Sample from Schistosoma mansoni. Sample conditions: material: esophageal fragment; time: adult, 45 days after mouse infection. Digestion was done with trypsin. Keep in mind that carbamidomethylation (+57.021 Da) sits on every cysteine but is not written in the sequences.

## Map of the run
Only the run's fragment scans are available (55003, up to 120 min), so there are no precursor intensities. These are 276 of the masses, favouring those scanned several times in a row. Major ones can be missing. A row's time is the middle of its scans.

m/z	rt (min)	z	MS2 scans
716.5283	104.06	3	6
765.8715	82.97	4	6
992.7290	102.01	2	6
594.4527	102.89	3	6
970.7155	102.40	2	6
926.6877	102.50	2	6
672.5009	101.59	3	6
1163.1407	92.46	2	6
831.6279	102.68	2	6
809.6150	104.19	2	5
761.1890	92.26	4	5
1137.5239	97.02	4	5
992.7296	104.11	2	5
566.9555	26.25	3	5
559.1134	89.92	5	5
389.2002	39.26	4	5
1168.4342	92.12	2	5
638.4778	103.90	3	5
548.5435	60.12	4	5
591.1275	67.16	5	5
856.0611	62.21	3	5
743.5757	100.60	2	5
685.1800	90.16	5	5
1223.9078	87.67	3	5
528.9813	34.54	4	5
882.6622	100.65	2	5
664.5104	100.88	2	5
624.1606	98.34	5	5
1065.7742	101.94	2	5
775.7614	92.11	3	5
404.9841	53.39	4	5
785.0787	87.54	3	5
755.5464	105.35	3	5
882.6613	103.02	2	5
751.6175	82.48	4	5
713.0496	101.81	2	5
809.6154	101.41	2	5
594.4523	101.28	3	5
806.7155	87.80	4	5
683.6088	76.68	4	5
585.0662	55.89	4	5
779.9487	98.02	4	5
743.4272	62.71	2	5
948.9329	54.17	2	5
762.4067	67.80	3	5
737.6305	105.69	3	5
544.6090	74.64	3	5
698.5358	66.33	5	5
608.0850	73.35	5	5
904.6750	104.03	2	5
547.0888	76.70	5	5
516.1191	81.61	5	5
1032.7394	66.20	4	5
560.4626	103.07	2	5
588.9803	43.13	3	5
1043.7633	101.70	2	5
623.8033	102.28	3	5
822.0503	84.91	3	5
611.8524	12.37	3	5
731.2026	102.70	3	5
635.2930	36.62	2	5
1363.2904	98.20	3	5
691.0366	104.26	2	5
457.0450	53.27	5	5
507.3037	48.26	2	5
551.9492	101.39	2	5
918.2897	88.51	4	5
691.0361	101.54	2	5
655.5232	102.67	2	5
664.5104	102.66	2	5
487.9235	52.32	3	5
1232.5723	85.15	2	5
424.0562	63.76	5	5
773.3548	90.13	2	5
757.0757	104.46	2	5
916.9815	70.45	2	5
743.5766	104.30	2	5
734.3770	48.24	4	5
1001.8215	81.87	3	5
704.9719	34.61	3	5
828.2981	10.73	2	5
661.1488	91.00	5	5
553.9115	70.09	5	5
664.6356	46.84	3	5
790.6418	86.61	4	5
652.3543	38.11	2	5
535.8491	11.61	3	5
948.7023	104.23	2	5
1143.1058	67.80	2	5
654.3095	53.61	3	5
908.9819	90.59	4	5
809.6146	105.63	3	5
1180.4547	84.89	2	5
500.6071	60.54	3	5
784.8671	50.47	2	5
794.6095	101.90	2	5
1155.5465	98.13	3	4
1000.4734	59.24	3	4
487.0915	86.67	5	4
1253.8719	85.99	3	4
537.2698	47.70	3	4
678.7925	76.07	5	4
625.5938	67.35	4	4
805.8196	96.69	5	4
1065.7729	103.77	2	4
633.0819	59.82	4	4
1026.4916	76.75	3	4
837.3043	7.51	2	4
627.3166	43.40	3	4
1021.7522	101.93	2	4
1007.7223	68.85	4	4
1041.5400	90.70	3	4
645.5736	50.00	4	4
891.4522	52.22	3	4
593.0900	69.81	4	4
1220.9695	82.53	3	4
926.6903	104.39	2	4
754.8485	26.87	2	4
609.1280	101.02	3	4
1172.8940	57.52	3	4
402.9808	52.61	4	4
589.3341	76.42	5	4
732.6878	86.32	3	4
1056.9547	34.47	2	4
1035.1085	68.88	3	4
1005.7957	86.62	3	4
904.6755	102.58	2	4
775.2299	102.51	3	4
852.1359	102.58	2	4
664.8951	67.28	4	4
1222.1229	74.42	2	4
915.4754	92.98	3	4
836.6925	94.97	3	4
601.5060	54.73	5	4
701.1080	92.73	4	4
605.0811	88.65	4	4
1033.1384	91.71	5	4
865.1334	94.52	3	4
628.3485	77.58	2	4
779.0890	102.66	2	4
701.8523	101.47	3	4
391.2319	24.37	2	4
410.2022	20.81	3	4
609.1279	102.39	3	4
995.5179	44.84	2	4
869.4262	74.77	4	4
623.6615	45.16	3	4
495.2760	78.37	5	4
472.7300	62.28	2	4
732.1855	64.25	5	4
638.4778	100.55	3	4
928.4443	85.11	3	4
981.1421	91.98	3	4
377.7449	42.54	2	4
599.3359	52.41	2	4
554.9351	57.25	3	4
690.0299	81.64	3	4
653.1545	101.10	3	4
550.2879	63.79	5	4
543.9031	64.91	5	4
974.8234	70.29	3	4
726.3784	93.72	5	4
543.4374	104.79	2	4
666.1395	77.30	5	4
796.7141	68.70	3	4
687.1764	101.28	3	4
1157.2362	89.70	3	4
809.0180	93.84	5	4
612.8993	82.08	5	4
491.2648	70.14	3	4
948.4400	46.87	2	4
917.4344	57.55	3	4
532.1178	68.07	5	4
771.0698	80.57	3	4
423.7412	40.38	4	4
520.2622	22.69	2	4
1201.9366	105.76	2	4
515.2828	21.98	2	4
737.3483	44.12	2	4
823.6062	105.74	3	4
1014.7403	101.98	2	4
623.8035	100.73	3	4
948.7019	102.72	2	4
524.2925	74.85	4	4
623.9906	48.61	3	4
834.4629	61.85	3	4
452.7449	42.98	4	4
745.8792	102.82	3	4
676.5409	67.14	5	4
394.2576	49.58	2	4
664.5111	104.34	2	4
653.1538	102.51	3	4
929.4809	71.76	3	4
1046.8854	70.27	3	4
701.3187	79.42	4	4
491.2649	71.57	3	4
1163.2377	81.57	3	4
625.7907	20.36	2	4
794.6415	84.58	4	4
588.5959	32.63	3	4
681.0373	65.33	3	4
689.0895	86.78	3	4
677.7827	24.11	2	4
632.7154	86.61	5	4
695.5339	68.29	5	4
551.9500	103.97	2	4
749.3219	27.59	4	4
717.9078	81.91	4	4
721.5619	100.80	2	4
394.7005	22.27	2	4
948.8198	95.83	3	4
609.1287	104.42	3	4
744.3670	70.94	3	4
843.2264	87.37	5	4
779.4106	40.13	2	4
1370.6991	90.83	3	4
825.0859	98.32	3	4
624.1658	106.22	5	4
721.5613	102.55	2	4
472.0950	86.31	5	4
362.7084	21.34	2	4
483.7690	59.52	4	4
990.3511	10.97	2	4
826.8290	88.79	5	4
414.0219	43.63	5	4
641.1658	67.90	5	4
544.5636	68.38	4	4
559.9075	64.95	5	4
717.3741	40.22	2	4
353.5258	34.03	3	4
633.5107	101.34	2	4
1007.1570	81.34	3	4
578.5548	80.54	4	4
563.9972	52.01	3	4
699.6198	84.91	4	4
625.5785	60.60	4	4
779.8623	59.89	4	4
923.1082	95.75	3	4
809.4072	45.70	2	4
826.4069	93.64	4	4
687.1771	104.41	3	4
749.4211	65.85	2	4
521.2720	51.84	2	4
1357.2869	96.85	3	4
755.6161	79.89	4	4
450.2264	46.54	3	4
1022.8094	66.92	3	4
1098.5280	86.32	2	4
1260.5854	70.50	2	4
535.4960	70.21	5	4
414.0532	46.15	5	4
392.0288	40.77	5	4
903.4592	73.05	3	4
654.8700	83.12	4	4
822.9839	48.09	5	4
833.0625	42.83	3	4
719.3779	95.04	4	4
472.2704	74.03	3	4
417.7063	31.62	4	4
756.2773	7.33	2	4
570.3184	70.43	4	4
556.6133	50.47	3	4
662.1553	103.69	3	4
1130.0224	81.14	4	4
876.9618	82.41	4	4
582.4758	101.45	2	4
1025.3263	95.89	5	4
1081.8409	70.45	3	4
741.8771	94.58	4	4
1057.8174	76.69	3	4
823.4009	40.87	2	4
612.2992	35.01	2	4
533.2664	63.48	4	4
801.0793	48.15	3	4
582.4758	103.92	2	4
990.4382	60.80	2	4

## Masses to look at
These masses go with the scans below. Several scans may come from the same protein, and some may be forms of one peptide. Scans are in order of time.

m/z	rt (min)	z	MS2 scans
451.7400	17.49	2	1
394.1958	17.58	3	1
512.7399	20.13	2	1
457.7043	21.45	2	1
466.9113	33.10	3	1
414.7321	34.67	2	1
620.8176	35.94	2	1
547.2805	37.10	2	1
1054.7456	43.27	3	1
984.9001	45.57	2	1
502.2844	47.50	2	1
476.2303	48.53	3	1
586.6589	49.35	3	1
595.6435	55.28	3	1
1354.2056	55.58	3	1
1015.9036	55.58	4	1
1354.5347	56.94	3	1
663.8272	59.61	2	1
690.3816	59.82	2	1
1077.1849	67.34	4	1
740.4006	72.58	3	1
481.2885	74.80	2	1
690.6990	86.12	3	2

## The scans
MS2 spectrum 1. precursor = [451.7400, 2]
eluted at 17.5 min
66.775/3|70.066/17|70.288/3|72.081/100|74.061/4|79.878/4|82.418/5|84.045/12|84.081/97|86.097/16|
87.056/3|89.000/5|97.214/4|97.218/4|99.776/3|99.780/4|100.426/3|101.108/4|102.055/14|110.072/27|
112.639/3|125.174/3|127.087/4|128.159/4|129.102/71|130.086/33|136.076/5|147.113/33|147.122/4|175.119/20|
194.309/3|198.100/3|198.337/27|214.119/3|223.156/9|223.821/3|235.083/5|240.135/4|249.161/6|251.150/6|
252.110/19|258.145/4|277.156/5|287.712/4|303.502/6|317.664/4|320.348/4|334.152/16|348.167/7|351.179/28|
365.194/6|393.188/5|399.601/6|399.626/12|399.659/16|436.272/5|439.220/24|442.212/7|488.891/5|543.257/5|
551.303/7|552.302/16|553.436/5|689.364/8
Labelled peaks:
| m/z | ion |
|---|---|
| 147.113 | y1 |
| 439.220 | y3 |
| 552.302 | y4 |
| 689.364 | y5 |
| 214.119 | b2 |
| 351.179 | b3 |
| 129.102 | y1-18 |
| 130.086 | y1-17 |
| 258.145 | y2-18 |
| 334.152 | b3-17 |
| 365.194 | internal NHI |
| 543.257 | internal HIYE |
| 72.081 | immonium V |
| 84.045 | immonium E-18 |
| 84.081 | immonium K-17 |
| 86.097 | immonium L/I |
| 87.056 | immonium N |
| 101.108 | immonium K |
| 102.055 | immonium E |
| 110.072 | immonium H |
| 136.076 | immonium Y |
What it could be:
* VNHIYEK [fairly confident]

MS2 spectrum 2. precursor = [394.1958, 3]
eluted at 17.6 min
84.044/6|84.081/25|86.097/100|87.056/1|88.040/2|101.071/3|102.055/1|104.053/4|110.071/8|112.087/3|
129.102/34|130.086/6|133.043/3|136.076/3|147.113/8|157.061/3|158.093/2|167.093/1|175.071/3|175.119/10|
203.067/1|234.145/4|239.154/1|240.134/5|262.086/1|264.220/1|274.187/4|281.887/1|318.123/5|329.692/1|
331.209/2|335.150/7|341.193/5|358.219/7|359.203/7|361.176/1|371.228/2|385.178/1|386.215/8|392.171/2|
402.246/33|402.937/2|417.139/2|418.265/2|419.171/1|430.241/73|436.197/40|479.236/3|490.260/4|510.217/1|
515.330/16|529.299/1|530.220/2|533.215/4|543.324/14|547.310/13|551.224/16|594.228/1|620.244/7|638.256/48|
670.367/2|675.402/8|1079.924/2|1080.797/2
Labelled peaks:
| m/z | ion |
|---|---|
| 175.119 | y1 |
| 335.150 | y2 |
| 436.197 | y3 |
| 551.224 | y4 |
| 638.256 | y5 |
| 359.203 | b3 |
| 430.241 | b4 |
| 543.324 | b5 |
| 158.093 | y1-17 |
| 318.123 | y2-17 |
| 419.171 | y3-17 |
| 533.215 | y4-18 |
| 620.244 | y5-18 |
| 341.193 | b3-18 |
| 331.209 | a3 |
| 402.246 | a4 |
| 515.330 | a5 |
| 175.071 | internal SD-28 |
| 203.067 | internal SD |
| 262.086 | internal TC |
| 86.097 | immonium L/I |
| 88.040 | immonium D |
| 112.087 | immonium R-17 |
| 133.043 | immonium C(cam) |
What it could be:
* RTTAISDTCR [confident]

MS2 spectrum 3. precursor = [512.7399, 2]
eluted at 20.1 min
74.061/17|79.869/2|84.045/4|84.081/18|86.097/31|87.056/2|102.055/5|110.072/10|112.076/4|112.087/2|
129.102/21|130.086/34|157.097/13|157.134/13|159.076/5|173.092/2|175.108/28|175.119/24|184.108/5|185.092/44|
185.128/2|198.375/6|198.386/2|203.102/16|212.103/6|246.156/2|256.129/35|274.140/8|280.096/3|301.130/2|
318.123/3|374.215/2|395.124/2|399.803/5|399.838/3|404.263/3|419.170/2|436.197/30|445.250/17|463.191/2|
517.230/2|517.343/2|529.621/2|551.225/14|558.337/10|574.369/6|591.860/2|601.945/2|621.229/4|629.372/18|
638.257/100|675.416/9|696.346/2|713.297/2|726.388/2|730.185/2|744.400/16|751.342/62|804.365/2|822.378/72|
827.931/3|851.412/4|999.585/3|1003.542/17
Compared with scan 2, this peptide measures about 156.10 Da lighter. The peaks in common include scan 2's y1, y3, y4 and y5. Moved by the same mass: that scan's b3 to 203.102 (b2 here), b4 to 274.140 (b3 here).
Labelled peaks:
| m/z | ion |
|---|---|
| 175.119 | y1 |
| 436.197 | y3 |
| 551.225 | y4 |
| 638.257 | y5 |
| 751.342 | y6 |
| 822.378 | y7 |
| 203.102 | b2 |
| 274.140 | b3 |
| 318.123 | y2-17 |
| 419.170 | y3-17 |
| 621.229 | y5-17 |
| 804.365 | y7-18 |
| 185.092 | b2-18 |
| 256.129 | b3-18 |
| 74.061 | a1 |
| 175.108 | a2 |
| 157.134 | internal AI-28 |
| 173.092 | internal TA |
| 185.128 | internal AI |
| 86.097 | immonium L/I |
| 112.087 | immonium R-17 |
What it could be:
* TTAISDTCR [confident]
Further peaks fit a co-eluting peptide: HYNTNTETGLTKR/3 at m/z 512.26, with b2 301.130, y3 404.263, y4 517.343, y5 574.369, y6 675.416

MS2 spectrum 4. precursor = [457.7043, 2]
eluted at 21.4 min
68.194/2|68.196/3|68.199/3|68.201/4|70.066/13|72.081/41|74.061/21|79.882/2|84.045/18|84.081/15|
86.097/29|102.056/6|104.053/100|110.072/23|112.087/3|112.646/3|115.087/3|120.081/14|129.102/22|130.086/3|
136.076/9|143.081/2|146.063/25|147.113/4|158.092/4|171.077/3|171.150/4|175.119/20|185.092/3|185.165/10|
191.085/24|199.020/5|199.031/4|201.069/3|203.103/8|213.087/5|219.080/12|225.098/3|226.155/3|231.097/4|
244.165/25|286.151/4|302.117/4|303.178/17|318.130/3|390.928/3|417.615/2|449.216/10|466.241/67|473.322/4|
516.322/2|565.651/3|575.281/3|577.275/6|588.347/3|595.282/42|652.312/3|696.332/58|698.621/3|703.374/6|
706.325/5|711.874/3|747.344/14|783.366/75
Labelled peaks:
| m/z | ion |
|---|---|
| 175.119 | y1 |
| 303.178 | y3 |
| 466.241 | y4 |
| 595.282 | y5 |
| 696.332 | y6 |
| 783.366 | y7 |
| 219.080 | b2 |
| 158.092 | y1-17 |
| 286.151 | y3-17 |
| 449.216 | y4-17 |
| 577.275 | y5-18 |
| 201.069 | b2-18 |
| 302.117 | b3-18 |
| 191.085 | a2 |
| 203.103 | internal TE-28 |
| 213.087 | internal TE-18 |
| 231.097 | internal TE |
| 318.130 | internal STE |
| 74.061 | immonium T |
| 84.045 | immonium E-18 |
| 102.056 | immonium E |
| 104.053 | immonium M |
| 112.087 | immonium R-17 |
| 136.076 | immonium Y |
What it could be:
* MSTEYGAR [confident]

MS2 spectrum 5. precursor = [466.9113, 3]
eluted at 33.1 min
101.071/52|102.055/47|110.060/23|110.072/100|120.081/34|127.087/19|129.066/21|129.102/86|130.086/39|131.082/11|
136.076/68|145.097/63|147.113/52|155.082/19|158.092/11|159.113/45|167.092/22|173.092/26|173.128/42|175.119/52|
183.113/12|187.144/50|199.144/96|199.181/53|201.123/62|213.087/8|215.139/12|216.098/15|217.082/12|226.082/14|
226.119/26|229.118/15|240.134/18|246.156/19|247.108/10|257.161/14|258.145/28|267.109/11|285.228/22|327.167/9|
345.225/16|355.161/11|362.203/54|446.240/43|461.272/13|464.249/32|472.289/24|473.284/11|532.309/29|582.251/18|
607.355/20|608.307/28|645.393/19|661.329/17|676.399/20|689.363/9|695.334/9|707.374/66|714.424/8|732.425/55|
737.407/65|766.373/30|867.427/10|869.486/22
Labelled peaks:
| m/z | ion |
|---|---|
| 147.113 | y1 |
| 362.203 | y3 |
| 461.272 | y4 |
| 532.309 | y5 |
| 645.393 | y6 |
| 732.425 | y7 |
| 869.486 | y8 |
| 173.092 | b2 |
| 867.427 | b8 |
| 129.102 | y1-18 |
| 130.086 | y1-17 |
| 257.161 | y2-18 |
| 258.145 | y2-17 |
| 155.082 | b2-18 |
| 145.097 | a2 |
| 101.071 | immonium Q |
| 102.055 | immonium E |
| 110.072 | immonium H |
What it could be:
* ATDLEHSLAVSQK [confident]

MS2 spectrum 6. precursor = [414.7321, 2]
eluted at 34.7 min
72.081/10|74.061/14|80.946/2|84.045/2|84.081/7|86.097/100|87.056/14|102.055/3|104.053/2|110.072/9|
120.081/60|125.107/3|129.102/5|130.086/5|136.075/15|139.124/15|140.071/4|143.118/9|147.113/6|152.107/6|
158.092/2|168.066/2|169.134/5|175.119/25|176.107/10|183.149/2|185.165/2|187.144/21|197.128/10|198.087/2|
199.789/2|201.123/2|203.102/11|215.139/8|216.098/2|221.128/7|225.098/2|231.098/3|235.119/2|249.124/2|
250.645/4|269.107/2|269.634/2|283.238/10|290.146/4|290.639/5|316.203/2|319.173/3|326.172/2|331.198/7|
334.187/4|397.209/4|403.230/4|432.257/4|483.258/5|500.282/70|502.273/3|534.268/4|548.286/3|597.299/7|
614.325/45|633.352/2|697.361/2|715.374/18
Labelled peaks:
| m/z | ion |
|---|---|
| 175.119 | y1 |
| 290.146 | y2 |
| 403.230 | y3 |
| 500.282 | y4 |
| 250.645 | y4(2+) |
| 614.325 | y5 |
| 715.374 | y6 |
| 215.139 | b2 |
| 158.092 | y1-17 |
| 483.258 | y4-17 |
| 597.299 | y5-17 |
| 697.361 | y6-18 |
| 197.128 | b2-18 |
| 187.144 | a2 |
| 198.087 | internal TN-18 |
| 216.098 | internal TN |
| 326.172 | internal PLD |
| 74.061 | immonium T |
| 86.097 | immonium L/I |
| 87.056 | immonium N |
What it could be:
* LTNPLDR [confident]

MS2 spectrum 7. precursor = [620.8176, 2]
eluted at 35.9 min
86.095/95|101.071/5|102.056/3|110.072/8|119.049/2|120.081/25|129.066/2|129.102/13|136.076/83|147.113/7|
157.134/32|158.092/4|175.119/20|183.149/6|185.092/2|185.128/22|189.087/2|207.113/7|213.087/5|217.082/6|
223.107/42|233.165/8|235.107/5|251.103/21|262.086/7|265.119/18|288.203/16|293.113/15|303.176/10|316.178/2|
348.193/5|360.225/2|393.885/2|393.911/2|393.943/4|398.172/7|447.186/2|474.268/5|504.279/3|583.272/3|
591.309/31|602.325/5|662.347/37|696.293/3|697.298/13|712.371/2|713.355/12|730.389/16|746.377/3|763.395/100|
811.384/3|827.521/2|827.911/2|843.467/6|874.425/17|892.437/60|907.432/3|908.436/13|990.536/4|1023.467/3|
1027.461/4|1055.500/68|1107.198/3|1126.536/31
Labelled peaks:
| m/z | ion |
|---|---|
| 147.113 | y1 |
| 360.225 | y3 |
| 474.268 | y4 |
| 602.325 | y5 |
| 730.389 | y6 |
| 843.467 | y7 |
| 990.536 | y8 |
| 251.103 | b2 |
| 398.172 | b3 |
| 129.102 | y1-18 |
| 713.355 | y6-17 |
| 223.107 | a2 |
| 86.095 | immonium L/I |
| 101.071 | immonium Q |
| 120.081 | immonium F |
| 136.076 | immonium Y |
What it could be:
* SYFIQQNNVK [confident]
Further peaks fit a co-eluting peptide: IAYETASSELR/2 at m/z 620.31, with y1 175.119, b2 185.128, y2 288.203, b3 348.193, y4 504.279, y5 591.309, y6 662.347, y7 763.395, y8 892.437, y9 1055.500, y10 1126.536

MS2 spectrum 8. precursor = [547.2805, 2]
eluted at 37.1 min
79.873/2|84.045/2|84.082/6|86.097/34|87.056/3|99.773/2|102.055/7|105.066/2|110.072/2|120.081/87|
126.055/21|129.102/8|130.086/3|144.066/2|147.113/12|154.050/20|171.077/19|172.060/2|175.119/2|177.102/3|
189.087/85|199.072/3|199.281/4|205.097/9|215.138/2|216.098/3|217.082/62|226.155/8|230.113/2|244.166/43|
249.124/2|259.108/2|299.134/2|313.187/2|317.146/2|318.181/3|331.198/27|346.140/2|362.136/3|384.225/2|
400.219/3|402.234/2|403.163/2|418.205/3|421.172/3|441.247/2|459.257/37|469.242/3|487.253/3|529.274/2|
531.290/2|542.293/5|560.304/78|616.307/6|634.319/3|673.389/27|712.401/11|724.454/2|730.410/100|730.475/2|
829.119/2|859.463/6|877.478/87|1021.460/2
Labelled peaks:
| m/z | ion |
|---|---|
| 147.113 | y1 |
| 244.166 | y2 |
| 331.198 | y3 |
| 402.234 | y4 |
| 459.257 | y5 |
| 560.304 | y6 |
| 673.389 | y7 |
| 730.410 | y8 |
| 877.478 | y9 |
| 217.082 | b2 |
| 421.172 | b4 |
| 129.102 | y1-18 |
| 130.086 | y1-17 |
| 226.155 | y2-18 |
| 313.187 | y3-18 |
| 384.225 | y4-18 |
| 441.247 | y5-18 |
| 542.293 | y6-18 |
| 712.401 | y8-18 |
| 859.463 | y9-18 |
| 199.072 | b2-18 |
| 346.140 | b3-18 |
| 403.163 | b4-18 |
| 189.087 | a2 |
| 177.102 | internal FG-28 |
| 205.097 | internal FG |
| 215.138 | internal LT |
| 216.098 | internal GAS |
| 230.113 | internal TGA |
| 317.146 | internal TGAS |
| 318.181 | internal FGL |
| 84.045 | immonium E-18 |
| 84.082 | immonium K-17 |
| 86.097 | immonium L/I |
| 102.055 | immonium E |
| 120.081 | immonium F |
What it could be:
* SEFGLTGASPK [leaning]

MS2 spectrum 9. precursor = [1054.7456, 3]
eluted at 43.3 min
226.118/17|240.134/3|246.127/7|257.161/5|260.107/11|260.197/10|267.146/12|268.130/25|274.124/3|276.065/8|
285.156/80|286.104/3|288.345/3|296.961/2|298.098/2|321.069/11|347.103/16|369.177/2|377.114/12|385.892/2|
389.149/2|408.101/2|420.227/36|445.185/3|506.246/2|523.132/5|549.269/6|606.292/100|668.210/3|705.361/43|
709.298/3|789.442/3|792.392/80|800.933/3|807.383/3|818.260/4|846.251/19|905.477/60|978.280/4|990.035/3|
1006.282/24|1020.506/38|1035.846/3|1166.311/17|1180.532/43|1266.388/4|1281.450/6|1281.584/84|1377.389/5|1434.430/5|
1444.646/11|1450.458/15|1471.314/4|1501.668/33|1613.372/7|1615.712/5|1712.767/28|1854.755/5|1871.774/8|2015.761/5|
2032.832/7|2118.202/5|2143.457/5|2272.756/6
Labelled peaks:
| m/z | ion |
|---|---|
| 260.197 | y2 |
| 420.227 | y3 |
| 549.269 | y4 |
| 606.292 | y5 |
| 705.361 | y6 |
| 792.392 | y7 |
| 905.477 | y8 |
| 1020.506 | y9 |
| 1180.532 | y10 |
| 1281.584 | y11 |
| 1444.646 | y12 |
| 1501.668 | y13 |
| 1615.712 | y14 |
| 1712.767 | y15 |
| 2032.832 | y17 |
| 285.156 | b3 |
| 445.185 | b4 |
| 1450.458 | b12 |
| 267.146 | b3-18 |
| 268.130 | b3-17 |
| 257.161 | a3 |
| 246.127 | internal CI-28 |
| 260.107 | internal VC |
| 274.124 | internal CI |
| 276.065 | internal CD |
| 298.098 | internal HC |
| 321.069 | internal CC |
| 347.103 | internal GEC |
| 377.114 | internal TCD |
| 389.149 | internal CDL |
| 408.101 | internal CCS |
| 523.132 | internal CCSD |
What it could be:
* NAVCCSDGEHCCPNGYTCDLSVGECIK [confident]

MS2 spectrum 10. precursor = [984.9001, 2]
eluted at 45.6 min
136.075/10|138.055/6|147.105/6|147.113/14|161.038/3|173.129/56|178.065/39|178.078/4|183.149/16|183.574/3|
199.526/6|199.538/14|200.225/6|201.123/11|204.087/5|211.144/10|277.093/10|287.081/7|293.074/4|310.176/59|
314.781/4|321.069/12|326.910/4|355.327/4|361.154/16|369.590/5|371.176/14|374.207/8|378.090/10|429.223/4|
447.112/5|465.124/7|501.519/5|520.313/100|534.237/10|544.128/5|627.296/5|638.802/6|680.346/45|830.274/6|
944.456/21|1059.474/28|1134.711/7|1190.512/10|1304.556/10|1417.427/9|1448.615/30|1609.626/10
Labelled peaks:
| m/z | ion |
|---|---|
| 147.113 | y1 |
| 310.176 | y2 |
| 520.313 | y4 |
| 680.346 | y5 |
| 944.456 | y7 |
| 1059.474 | y8 |
| 1190.512 | y9 |
| 1304.556 | y10 |
| 1448.615 | y12 |
| 201.123 | b2 |
| 361.154 | b3 |
| 173.129 | a2 |
| 183.149 | internal PI-28 |
| 211.144 | internal PI |
| 293.074 | internal CC-28 |
| 321.069 | internal CC |
| 371.176 | internal CPI |
| 374.207 | internal PIY |
| 378.090 | internal CCG |
| 465.124 | internal CCGS |
| 534.237 | internal YCPI |
| 136.075 | immonium Y |
What it could be:
* SICCGSNMDTYCPIYK [confident]

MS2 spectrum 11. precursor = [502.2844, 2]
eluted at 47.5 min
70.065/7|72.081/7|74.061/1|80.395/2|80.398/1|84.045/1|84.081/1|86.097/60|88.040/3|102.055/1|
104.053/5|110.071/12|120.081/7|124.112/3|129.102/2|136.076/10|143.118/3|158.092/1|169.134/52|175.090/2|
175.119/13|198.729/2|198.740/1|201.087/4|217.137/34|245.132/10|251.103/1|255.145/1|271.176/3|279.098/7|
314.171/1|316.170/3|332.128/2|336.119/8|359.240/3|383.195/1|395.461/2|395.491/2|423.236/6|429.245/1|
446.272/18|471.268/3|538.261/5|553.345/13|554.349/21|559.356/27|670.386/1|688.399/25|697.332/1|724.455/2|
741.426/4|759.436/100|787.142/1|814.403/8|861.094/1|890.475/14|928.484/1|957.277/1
Labelled peaks:
| m/z | ion |
|---|---|
| 175.119 | y1 |
| 359.240 | y3 |
| 446.272 | y4 |
| 559.356 | y5 |
| 688.399 | y6 |
| 759.436 | y7 |
| 890.475 | y8 |
| 245.132 | b2 |
| 316.170 | b3 |
| 158.092 | y1-17 |
| 271.176 | y2-17 |
| 429.245 | y4-17 |
| 670.386 | y6-18 |
| 741.426 | y7-18 |
| 217.137 | a2 |
| 201.087 | internal AE |
| 314.171 | internal AEI |
| 332.128 | internal MAE |
| 84.045 | immonium E-18 |
| 86.097 | immonium L/I |
| 102.055 | immonium E |
| 104.053 | immonium M |
What it could be:
* LMAEISALR [confident]

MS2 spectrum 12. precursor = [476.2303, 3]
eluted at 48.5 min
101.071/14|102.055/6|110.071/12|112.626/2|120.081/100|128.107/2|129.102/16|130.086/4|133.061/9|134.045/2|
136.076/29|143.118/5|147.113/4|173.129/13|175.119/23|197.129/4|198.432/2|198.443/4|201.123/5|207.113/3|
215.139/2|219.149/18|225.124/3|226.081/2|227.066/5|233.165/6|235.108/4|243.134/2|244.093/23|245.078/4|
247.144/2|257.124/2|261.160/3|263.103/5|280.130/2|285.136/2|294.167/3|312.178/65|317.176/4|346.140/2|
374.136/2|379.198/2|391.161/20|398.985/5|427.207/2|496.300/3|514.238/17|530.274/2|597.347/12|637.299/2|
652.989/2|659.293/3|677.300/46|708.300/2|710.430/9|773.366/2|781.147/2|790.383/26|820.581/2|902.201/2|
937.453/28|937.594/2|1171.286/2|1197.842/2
Labelled peaks:
| m/z | ion |
|---|---|
| 175.119 | y1 |
| 312.178 | y2 |
| 427.207 | y3 |
| 514.238 | y4 |
| 677.300 | y5 |
| 790.383 | y6 |
| 937.453 | y7 |
| 247.144 | b2 |
| 637.299 | b5 |
| 294.167 | y2-18 |
| 659.293 | y5-18 |
| 219.149 | a2 |
| 233.165 | internal FL-28 |
| 235.108 | internal FD-28 |
| 244.093 | internal DQ |
| 261.160 | internal FL |
| 263.103 | internal FD |
| 391.161 | internal FDQ |
| 101.071 | immonium Q |
| 110.071 | immonium H |
| 120.081 | immonium F |
| 136.076 | immonium Y |
What it could be:
* VFDQFLYSDHR [confident]

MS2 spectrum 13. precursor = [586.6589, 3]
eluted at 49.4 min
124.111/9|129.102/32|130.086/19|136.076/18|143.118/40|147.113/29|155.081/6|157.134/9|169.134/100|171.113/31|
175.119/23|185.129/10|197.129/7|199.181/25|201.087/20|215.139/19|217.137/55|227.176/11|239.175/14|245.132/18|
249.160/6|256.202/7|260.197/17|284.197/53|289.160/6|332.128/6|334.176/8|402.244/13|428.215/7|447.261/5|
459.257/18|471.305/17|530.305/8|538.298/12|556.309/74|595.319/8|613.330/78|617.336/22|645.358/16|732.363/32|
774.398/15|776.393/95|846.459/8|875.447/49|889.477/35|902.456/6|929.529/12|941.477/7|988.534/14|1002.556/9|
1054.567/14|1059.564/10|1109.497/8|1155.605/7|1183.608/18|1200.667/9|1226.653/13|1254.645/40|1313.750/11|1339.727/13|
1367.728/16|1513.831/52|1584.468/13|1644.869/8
Relative to scan 11, this peptide measures about 754.40 Da heavier. The peaks in common include scan 11's b2. Shifted by that mass: that scan's y4 to 1200.667 (y11 here), y5 to 1313.750 (y12 here), y7 to 1513.831 (y14 here), y8 to 1644.869 (y15 here).
Labelled peaks:
| m/z | ion |
|---|---|
| 147.113 | y1 |
| 260.197 | y2 |
| 645.358 | y6 |
| 1200.667 | y11 |
| 1313.750 | y12 |
| 1513.831 | y14 |
| 1644.869 | y15 |
| 245.132 | b2 |
| 129.102 | y1-18 |
| 130.086 | y1-17 |
| 217.137 | a2 |
What it could be:
* LMAEISALRQENAALK [confident]
Further peaks fit a co-eluting peptide: LAITEVELER/2 at m/z 586.83, with y1 175.119, b2 185.129, y6 774.398, y7 875.447, y8 988.534, y9 1059.564

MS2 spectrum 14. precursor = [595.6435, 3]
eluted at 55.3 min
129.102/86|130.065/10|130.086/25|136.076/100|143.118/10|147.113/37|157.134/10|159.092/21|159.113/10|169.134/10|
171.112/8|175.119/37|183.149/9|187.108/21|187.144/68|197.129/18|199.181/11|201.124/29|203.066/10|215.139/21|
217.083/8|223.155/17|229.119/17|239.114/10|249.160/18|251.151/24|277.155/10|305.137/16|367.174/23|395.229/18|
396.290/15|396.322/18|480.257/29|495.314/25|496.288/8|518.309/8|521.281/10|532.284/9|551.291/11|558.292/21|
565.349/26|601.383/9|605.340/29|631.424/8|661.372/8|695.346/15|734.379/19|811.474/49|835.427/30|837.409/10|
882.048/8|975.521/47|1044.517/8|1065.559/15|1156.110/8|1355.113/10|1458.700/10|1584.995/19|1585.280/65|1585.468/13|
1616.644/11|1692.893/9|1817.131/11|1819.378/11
Labelled peaks:
| m/z | ion |
|---|---|
| 175.119 | y1 |
| 518.309 | y4 |
| 605.340 | y5 |
| 734.379 | y6 |
| 835.427 | y7 |
| 251.151 | b2 |
| 521.281 | b5 |
| 837.409 | b8 |
| 223.155 | a2 |
What it could be:
* HLGVNVGCLTESPVFR [fairly confident]

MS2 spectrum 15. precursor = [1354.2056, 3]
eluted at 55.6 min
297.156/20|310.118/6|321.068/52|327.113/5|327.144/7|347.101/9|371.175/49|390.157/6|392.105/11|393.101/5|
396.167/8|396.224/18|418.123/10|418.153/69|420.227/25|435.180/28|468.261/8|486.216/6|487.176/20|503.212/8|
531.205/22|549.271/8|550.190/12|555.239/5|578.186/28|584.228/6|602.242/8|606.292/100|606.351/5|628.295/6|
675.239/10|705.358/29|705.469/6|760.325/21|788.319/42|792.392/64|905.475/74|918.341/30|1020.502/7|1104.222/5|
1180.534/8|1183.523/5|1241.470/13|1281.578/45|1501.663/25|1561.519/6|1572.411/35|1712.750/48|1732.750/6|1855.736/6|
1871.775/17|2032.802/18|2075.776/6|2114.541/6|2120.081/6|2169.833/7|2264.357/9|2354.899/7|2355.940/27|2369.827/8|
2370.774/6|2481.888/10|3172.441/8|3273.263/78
Labelled peaks:
| m/z | ion |
|---|---|
| 420.227 | y3 |
| 549.271 | y4 |
| 606.292 | y5 |
| 705.358 | y6 |
| 792.392 | y7 |
| 905.475 | y8 |
| 1020.502 | y9 |
| 1180.534 | y10 |
| 1281.578 | y11 |
| 1501.663 | y13 |
| 1712.750 | y15 |
| 2032.802 | y17 |
| 2355.940 | y20 |
| 3273.263 | y28 |
| 418.153 | b3 |
| 578.186 | b4 |
| 675.239 | b5 |
| 788.319 | b6 |
| 1183.523 | b10 |
| 390.157 | a3 |
| 550.190 | a4 |
| 760.325 | a6 |
| 297.156 | internal PQA |
| 321.068 | internal CC |
| 347.101 | internal GEC |
| 371.175 | internal CPI |
| 392.105 | internal ACC |
| 396.224 | internal PQAV |
| 418.123 | internal CCP |
| 531.205 | internal CCPI |
What it could be:
* WACCPIPQAVCCSDGEHCCPNGYTCDLSVGECIK [confident]

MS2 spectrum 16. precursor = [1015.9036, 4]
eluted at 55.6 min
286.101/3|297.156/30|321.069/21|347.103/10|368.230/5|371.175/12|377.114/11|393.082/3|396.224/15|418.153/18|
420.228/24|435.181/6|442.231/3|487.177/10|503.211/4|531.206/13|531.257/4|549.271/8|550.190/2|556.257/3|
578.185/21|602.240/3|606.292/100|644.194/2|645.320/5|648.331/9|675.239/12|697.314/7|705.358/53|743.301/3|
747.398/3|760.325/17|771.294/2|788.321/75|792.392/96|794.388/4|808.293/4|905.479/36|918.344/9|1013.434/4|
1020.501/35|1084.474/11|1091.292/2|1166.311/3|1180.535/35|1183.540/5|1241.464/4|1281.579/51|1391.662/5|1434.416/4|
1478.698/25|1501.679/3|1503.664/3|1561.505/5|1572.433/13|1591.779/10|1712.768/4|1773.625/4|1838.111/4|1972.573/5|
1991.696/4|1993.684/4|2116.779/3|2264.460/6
Same neutral mass as scan 15, in a different charge state and at about the same time. The peaks in common include scan 15's y6, y7, y8, y9, y10, y11, y13 and y15.
Labelled peaks:
| m/z | ion |
|---|---|
| 420.228 | y3 |
| 549.271 | y4 |
| 606.292 | y5 |
| 705.358 | y6 |
| 792.392 | y7 |
| 905.479 | y8 |
| 1020.501 | y9 |
| 1180.535 | y10 |
| 1281.579 | y11 |
| 1501.679 | y13 |
| 1712.768 | y15 |
| 418.153 | b3 |
| 578.185 | b4 |
| 675.239 | b5 |
| 788.321 | b6 |
| 1013.434 | b8 |
| 1084.474 | b9 |
| 1183.540 | b10 |
| 531.257 | y4-18 |
| 550.190 | a4 |
| 760.325 | a6 |
| 297.156 | internal PQA |
| 321.069 | internal CC |
| 347.103 | internal GEC |
| 371.175 | internal CPI |
| 377.114 | internal TCD |
| 396.224 | internal PQAV |
| 531.206 | internal CCPI |
| 556.257 | internal PQAVC |
What it could be:
* WACCPIPQAVCCSDGEHCCPNGYTCDLSVGECIK [confident]

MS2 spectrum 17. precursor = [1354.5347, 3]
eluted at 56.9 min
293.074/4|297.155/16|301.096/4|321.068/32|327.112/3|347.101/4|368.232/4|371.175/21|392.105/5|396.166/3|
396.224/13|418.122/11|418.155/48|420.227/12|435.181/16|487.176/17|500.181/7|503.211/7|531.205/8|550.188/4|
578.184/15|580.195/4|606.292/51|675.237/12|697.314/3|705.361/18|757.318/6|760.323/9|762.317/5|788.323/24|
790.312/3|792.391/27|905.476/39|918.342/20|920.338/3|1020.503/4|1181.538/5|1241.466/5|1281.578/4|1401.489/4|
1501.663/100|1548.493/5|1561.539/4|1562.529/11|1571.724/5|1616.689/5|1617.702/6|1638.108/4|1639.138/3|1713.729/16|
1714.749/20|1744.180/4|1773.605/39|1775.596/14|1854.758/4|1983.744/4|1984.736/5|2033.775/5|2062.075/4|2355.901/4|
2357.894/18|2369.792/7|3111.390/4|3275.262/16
Relative to scan 15, the neutral mass is about 0.99 Da heavier. Recurring here: that scan's y3, y5, y6, y7, y8, y9, y11 and y13. Moved by the same mass: that scan's y15 to 1713.729.
Labelled peaks:
| m/z | ion |
|---|---|
| 420.227 | y3 |
| 606.292 | y5 |
| 705.361 | y6 |
| 792.391 | y7 |
| 905.476 | y8 |
| 1020.503 | y9 |
| 1281.578 | y11 |
| 1501.663 | y13 |
| 1616.689 | y14 |
| 1713.729 | y15 |
| 418.155 | b3 |
| 578.184 | b4 |
| 675.237 | b5 |
| 788.323 | b6 |
| 550.188 | a4 |
| 760.323 | a6 |
| 293.074 | internal CC-28 |
| 297.155 | internal PQA |
| 321.068 | internal CC |
| 347.101 | internal GEC |
| 371.175 | internal CPI |
| 392.105 | internal ACC |
| 396.224 | internal PQAV |
| 418.122 | internal CCP |
| 531.205 | internal CCPI |
| 1617.702 | y14 M+1 |
What it could be:
* WACCPIPQAVCCSDGEHCCPN(+0.98)GYTCDLSVGECIK [fairly confident]

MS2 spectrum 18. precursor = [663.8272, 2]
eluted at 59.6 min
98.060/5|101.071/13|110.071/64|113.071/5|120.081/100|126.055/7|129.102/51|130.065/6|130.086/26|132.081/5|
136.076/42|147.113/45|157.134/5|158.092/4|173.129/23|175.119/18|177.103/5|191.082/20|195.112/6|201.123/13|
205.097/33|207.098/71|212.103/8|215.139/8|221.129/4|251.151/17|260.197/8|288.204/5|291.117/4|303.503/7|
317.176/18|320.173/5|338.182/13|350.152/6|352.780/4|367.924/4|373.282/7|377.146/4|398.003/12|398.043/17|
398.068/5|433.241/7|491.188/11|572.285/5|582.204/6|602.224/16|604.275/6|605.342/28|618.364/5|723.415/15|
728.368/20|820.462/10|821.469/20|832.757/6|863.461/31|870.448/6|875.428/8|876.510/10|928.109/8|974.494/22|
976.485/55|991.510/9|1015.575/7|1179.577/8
Labelled peaks:
| m/z | ion |
|---|---|
| 147.113 | y1 |
| 260.197 | y2 |
| 373.282 | y3 |
| 863.461 | y7 |
| 991.510 | y8 |
| 1179.577 | y10 |
| 205.097 | b2 |
| 129.102 | y1-18 |
| 130.086 | y1-17 |
| 974.494 | y8-17 |
| 177.103 | a2 |
| 377.146 | internal NFD |
| 491.188 | internal NNFD |
| 101.071 | immonium Q |
| 120.081 | immonium F |
What it could be:
* FGMQNNFDLLK [confident]

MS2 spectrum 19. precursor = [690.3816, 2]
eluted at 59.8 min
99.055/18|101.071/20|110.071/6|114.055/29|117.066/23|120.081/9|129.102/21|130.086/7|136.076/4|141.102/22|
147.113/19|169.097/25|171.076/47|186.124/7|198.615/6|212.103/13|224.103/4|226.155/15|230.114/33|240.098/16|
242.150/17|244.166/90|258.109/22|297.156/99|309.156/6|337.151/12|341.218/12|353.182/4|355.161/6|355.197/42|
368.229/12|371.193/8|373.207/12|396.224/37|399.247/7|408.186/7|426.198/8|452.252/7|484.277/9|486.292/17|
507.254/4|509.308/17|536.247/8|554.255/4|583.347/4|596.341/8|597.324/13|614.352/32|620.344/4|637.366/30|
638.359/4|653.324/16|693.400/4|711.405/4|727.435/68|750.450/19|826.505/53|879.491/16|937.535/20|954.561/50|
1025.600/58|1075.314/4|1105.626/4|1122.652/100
Labelled peaks:
| m/z | ion |
|---|---|
| 147.113 | y1 |
| 244.166 | y2 |
| 373.207 | y3 |
| 486.292 | y4 |
| 614.352 | y5 |
| 727.435 | y6 |
| 826.505 | y7 |
| 954.561 | y8 |
| 1025.600 | y9 |
| 1122.652 | y10 |
| 114.055 | b1 |
| 171.076 | b2 |
| 258.109 | b3 |
| 355.161 | b4 |
| 426.198 | b5 |
| 554.255 | b6 |
| 653.324 | b7 |
| 129.102 | y1-18 |
| 130.086 | y1-17 |
| 226.155 | y2-18 |
| 355.197 | y3-18 |
| 596.341 | y5-18 |
| 597.324 | y5-17 |
| 937.535 | y8-17 |
| 1105.626 | y10-17 |
| 240.098 | b3-18 |
| 337.151 | b4-18 |
| 408.186 | b5-18 |
| 536.247 | b6-18 |
| 230.114 | a3 |
| 141.102 | internal PA-28 |
| 169.097 | internal PA |
| 242.150 | internal LQ |
| 297.156 | internal PAQ |
| 341.218 | internal QVL |
| 353.182 | internal QIE-18 |
| 371.193 | internal QIE |
| 396.224 | internal PAQV |
| 484.277 | internal LQIE |
| 509.308 | internal PAQVL |
| 637.366 | internal PAQVLQ |
| 101.071 | immonium Q |
What it could be:
* (+42.01)-AGSPAQVLQIEPK [confident]

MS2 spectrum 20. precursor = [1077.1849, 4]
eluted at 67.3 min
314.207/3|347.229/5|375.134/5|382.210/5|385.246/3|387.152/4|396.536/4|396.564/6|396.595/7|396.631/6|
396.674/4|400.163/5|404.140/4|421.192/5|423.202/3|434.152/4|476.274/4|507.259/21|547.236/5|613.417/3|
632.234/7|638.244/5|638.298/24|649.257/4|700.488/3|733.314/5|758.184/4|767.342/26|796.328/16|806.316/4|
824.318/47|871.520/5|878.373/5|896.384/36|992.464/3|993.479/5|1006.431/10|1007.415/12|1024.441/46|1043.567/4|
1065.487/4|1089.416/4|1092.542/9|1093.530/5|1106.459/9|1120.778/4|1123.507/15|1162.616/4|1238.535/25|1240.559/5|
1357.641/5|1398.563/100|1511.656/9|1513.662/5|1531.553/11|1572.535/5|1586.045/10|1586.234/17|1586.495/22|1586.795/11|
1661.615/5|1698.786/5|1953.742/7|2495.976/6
Labelled peaks:
| m/z | ion |
|---|---|
| 347.229 | y3 |
| 507.259 | y4 |
| 638.298 | y5 |
| 767.342 | y6 |
| 896.384 | y7 |
| 1024.441 | y8 |
| 1123.507 | y9 |
| 1238.535 | y10 |
| 1398.563 | y11 |
| 1511.656 | y12 |
| 404.140 | b3 |
| 824.318 | b6 |
| 1106.459 | b9 |
| 878.373 | y7-18 |
| 1006.431 | y8-18 |
| 1007.415 | y8-17 |
| 806.316 | b6-18 |
| 1089.416 | b9-17 |
| 796.328 | a6 |
| 375.134 | internal CDV |
| 382.210 | internal PNAV |
| 387.152 | internal QEE |
| 421.192 | internal CLF |
| 434.152 | internal CCL |
What it could be:
* WGCCLFPNAVCCSDGIHCCPQNTICDVQEEMCISK [fairly confident]

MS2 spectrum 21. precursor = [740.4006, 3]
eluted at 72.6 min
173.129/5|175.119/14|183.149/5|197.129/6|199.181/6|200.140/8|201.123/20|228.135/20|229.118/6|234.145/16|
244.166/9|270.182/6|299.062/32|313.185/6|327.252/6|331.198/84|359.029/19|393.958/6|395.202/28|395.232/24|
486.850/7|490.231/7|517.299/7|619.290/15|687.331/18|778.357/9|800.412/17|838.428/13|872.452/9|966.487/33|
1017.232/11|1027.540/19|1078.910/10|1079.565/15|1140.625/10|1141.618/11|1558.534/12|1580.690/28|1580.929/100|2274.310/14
Labelled peaks:
| m/z | ion |
|---|---|
| 234.145 | y2 |
| 331.198 | y3 |
| 517.299 | y5 |
| 838.428 | y8 |
| 966.487 | y9 |
| 1079.565 | y10 |
| 687.331 | b6 |
| 800.412 | b7 |
| 1027.540 | b9 |
| 1140.625 | b10 |
| 313.185 | y3-18 |
| 1141.618 | b10 M+1 |
What it could be:
* SKNDLEILNLIQSAYSVPSK [fairly confident]

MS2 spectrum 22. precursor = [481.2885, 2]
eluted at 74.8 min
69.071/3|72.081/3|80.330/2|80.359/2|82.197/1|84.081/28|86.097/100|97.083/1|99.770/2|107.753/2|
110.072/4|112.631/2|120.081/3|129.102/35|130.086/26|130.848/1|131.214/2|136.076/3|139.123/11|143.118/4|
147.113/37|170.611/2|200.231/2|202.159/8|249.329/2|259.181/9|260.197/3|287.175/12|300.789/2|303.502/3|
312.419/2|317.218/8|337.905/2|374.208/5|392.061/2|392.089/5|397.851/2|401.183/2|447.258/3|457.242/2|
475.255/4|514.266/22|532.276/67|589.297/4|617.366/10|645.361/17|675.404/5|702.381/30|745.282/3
Labelled peaks: none
What it could be: no reliable match

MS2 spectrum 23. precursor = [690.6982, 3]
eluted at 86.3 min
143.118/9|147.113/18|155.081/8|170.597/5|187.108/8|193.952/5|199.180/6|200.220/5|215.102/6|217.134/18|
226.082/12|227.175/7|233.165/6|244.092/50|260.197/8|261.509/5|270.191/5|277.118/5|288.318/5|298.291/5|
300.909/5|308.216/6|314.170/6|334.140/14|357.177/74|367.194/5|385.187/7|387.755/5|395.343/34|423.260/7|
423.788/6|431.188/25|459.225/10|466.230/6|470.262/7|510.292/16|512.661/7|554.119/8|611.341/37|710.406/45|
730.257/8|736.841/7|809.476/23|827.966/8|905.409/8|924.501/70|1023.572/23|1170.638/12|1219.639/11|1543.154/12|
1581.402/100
Labelled peaks:
| m/z | ion |
|---|---|
| 147.113 | y1 |
| 260.197 | y2 |
| 423.260 | y3 |
| 510.292 | y4 |
| 611.341 | y5 |
| 710.406 | y6 |
| 809.476 | y7 |
| 924.501 | y8 |
| 1023.572 | y9 |
| 1170.638 | y10 |
| 244.092 | b2 |
| 357.177 | b3 |
| 470.262 | b4 |
| 226.082 | b2-18 |
| 155.081 | internal GP |
| 187.108 | internal VD-28 |
| 199.180 | internal LI-28 |
| 215.102 | internal VD |
| 227.175 | internal LI |
| 277.118 | internal FE |
| 314.170 | internal VDV |
| 334.140 | internal FEG |
| 459.225 | internal PFVD |
What it could be:
* NELIFEGPFVDVVTSYIK [confident]

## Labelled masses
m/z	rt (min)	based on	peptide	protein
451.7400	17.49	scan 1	VNHIYEK	GMD
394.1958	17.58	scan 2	RTTAISDTCR	Putative vesicle-associated membrane protein (Vamp) (G4VKP4)
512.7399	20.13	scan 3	TTAISDTCR	Putative vesicle-associated membrane protein (Vamp) (G4VKP4)
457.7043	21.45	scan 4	MSTEYGAR	Putative vesicle-associated membrane protein (Vamp) (G4VKP4)
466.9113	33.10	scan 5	ATDLEHSLAVSQK	FHA domain-containing protein (A0A5K4F6Q6)
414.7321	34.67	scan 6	LTNPLDR	Putative vesicle-associated membrane protein (Vamp) (G4VKP4)
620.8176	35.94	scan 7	SYFIQQNNVK	Putative granulin (A0A3Q0KSR3)
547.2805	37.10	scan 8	SEFGLTGASPK (uncertain)	-
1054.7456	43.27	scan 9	NAVCCSDGEHCCPNGYTCDLSVGECIK	Putative granulin (A0A3Q0KSR3)
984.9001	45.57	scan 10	SICCGSNMDTYCPIYK	Putative granulin (A0A3Q0KSR3)
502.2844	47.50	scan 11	LMAEISALR	Putative vesicle-associated membrane protein (Vamp) (G4VKP4)
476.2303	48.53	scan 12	VFDQFLYSDHR	FHA domain-containing protein (A0A5K4F6Q6)
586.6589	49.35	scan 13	LMAEISALRQENAALK	Putative vesicle-associated membrane protein (Vamp) (G4VKP4)
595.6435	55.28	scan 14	HLGVNVGCLTESPVFR	Putative ankyrin repeat domain (A0A3Q0KLM3)
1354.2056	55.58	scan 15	WACCPIPQAVCCSDGEHCCPNGYTCDLSVGECIK	a variant or close relative of Putative granulin (A0A3Q0KSR3)
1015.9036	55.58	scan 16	WACCPIPQAVCCSDGEHCCPNGYTCDLSVGECIK	a variant or close relative of Putative granulin (A0A3Q0KSR3)
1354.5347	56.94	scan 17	WACCPIPQAVCCSDGEHCCPN(+0.98)GYTCDLSVGECIK	a variant or close relative of Putative granulin (A0A3Q0KSR3)
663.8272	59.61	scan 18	FGMQNNFDLLK	FHA domain-containing protein (A0A5K4F6Q6)
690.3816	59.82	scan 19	(+42.01)-AGSPAQVLQIEPK	Putative vesicle-associated membrane protein (Vamp) (G4VKP4)
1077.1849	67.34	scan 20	WGCCLFPNAVCCSDGIHCCPQNTICDVQEEMCISK	Putative granulin (A0A3Q0KSR3)
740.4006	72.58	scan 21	SKNDLEILNLIQSAYSVPSK	Putative ankyrin repeat domain (A0A3Q0KLM3)
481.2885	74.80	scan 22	unknown	-
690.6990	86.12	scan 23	NELIFEGPFVDVVTSYIK	Putative vesicle-associated membrane protein (Vamp) (G4VKP4)

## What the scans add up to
- Scans 2, 3, 4, 6, 11, 13, 19 and 23: 8 peptides of Putative vesicle-associated membrane protein (Vamp) (G4VKP4). These scans cover residues 2-39, 281-296 and 304-321 of its 363 residues.
- Scans 5, 12 and 18: 3 peptides of FHA domain-containing protein (A0A5K4F6Q6). These scans cover residues 272-284, 343-353 and 397-407 of its 804 residues.
- Scans 7, 9, 10, 15, 16, 17 and 20: 5 peptides of Putative granulin (A0A3Q0KSR3) or of its close relatives.
- Scans 14 and 21: 2 peptides of Putative ankyrin repeat domain (A0A3Q0KLM3). These scans cover residues 396-411 and 940-959 of its 973 residues.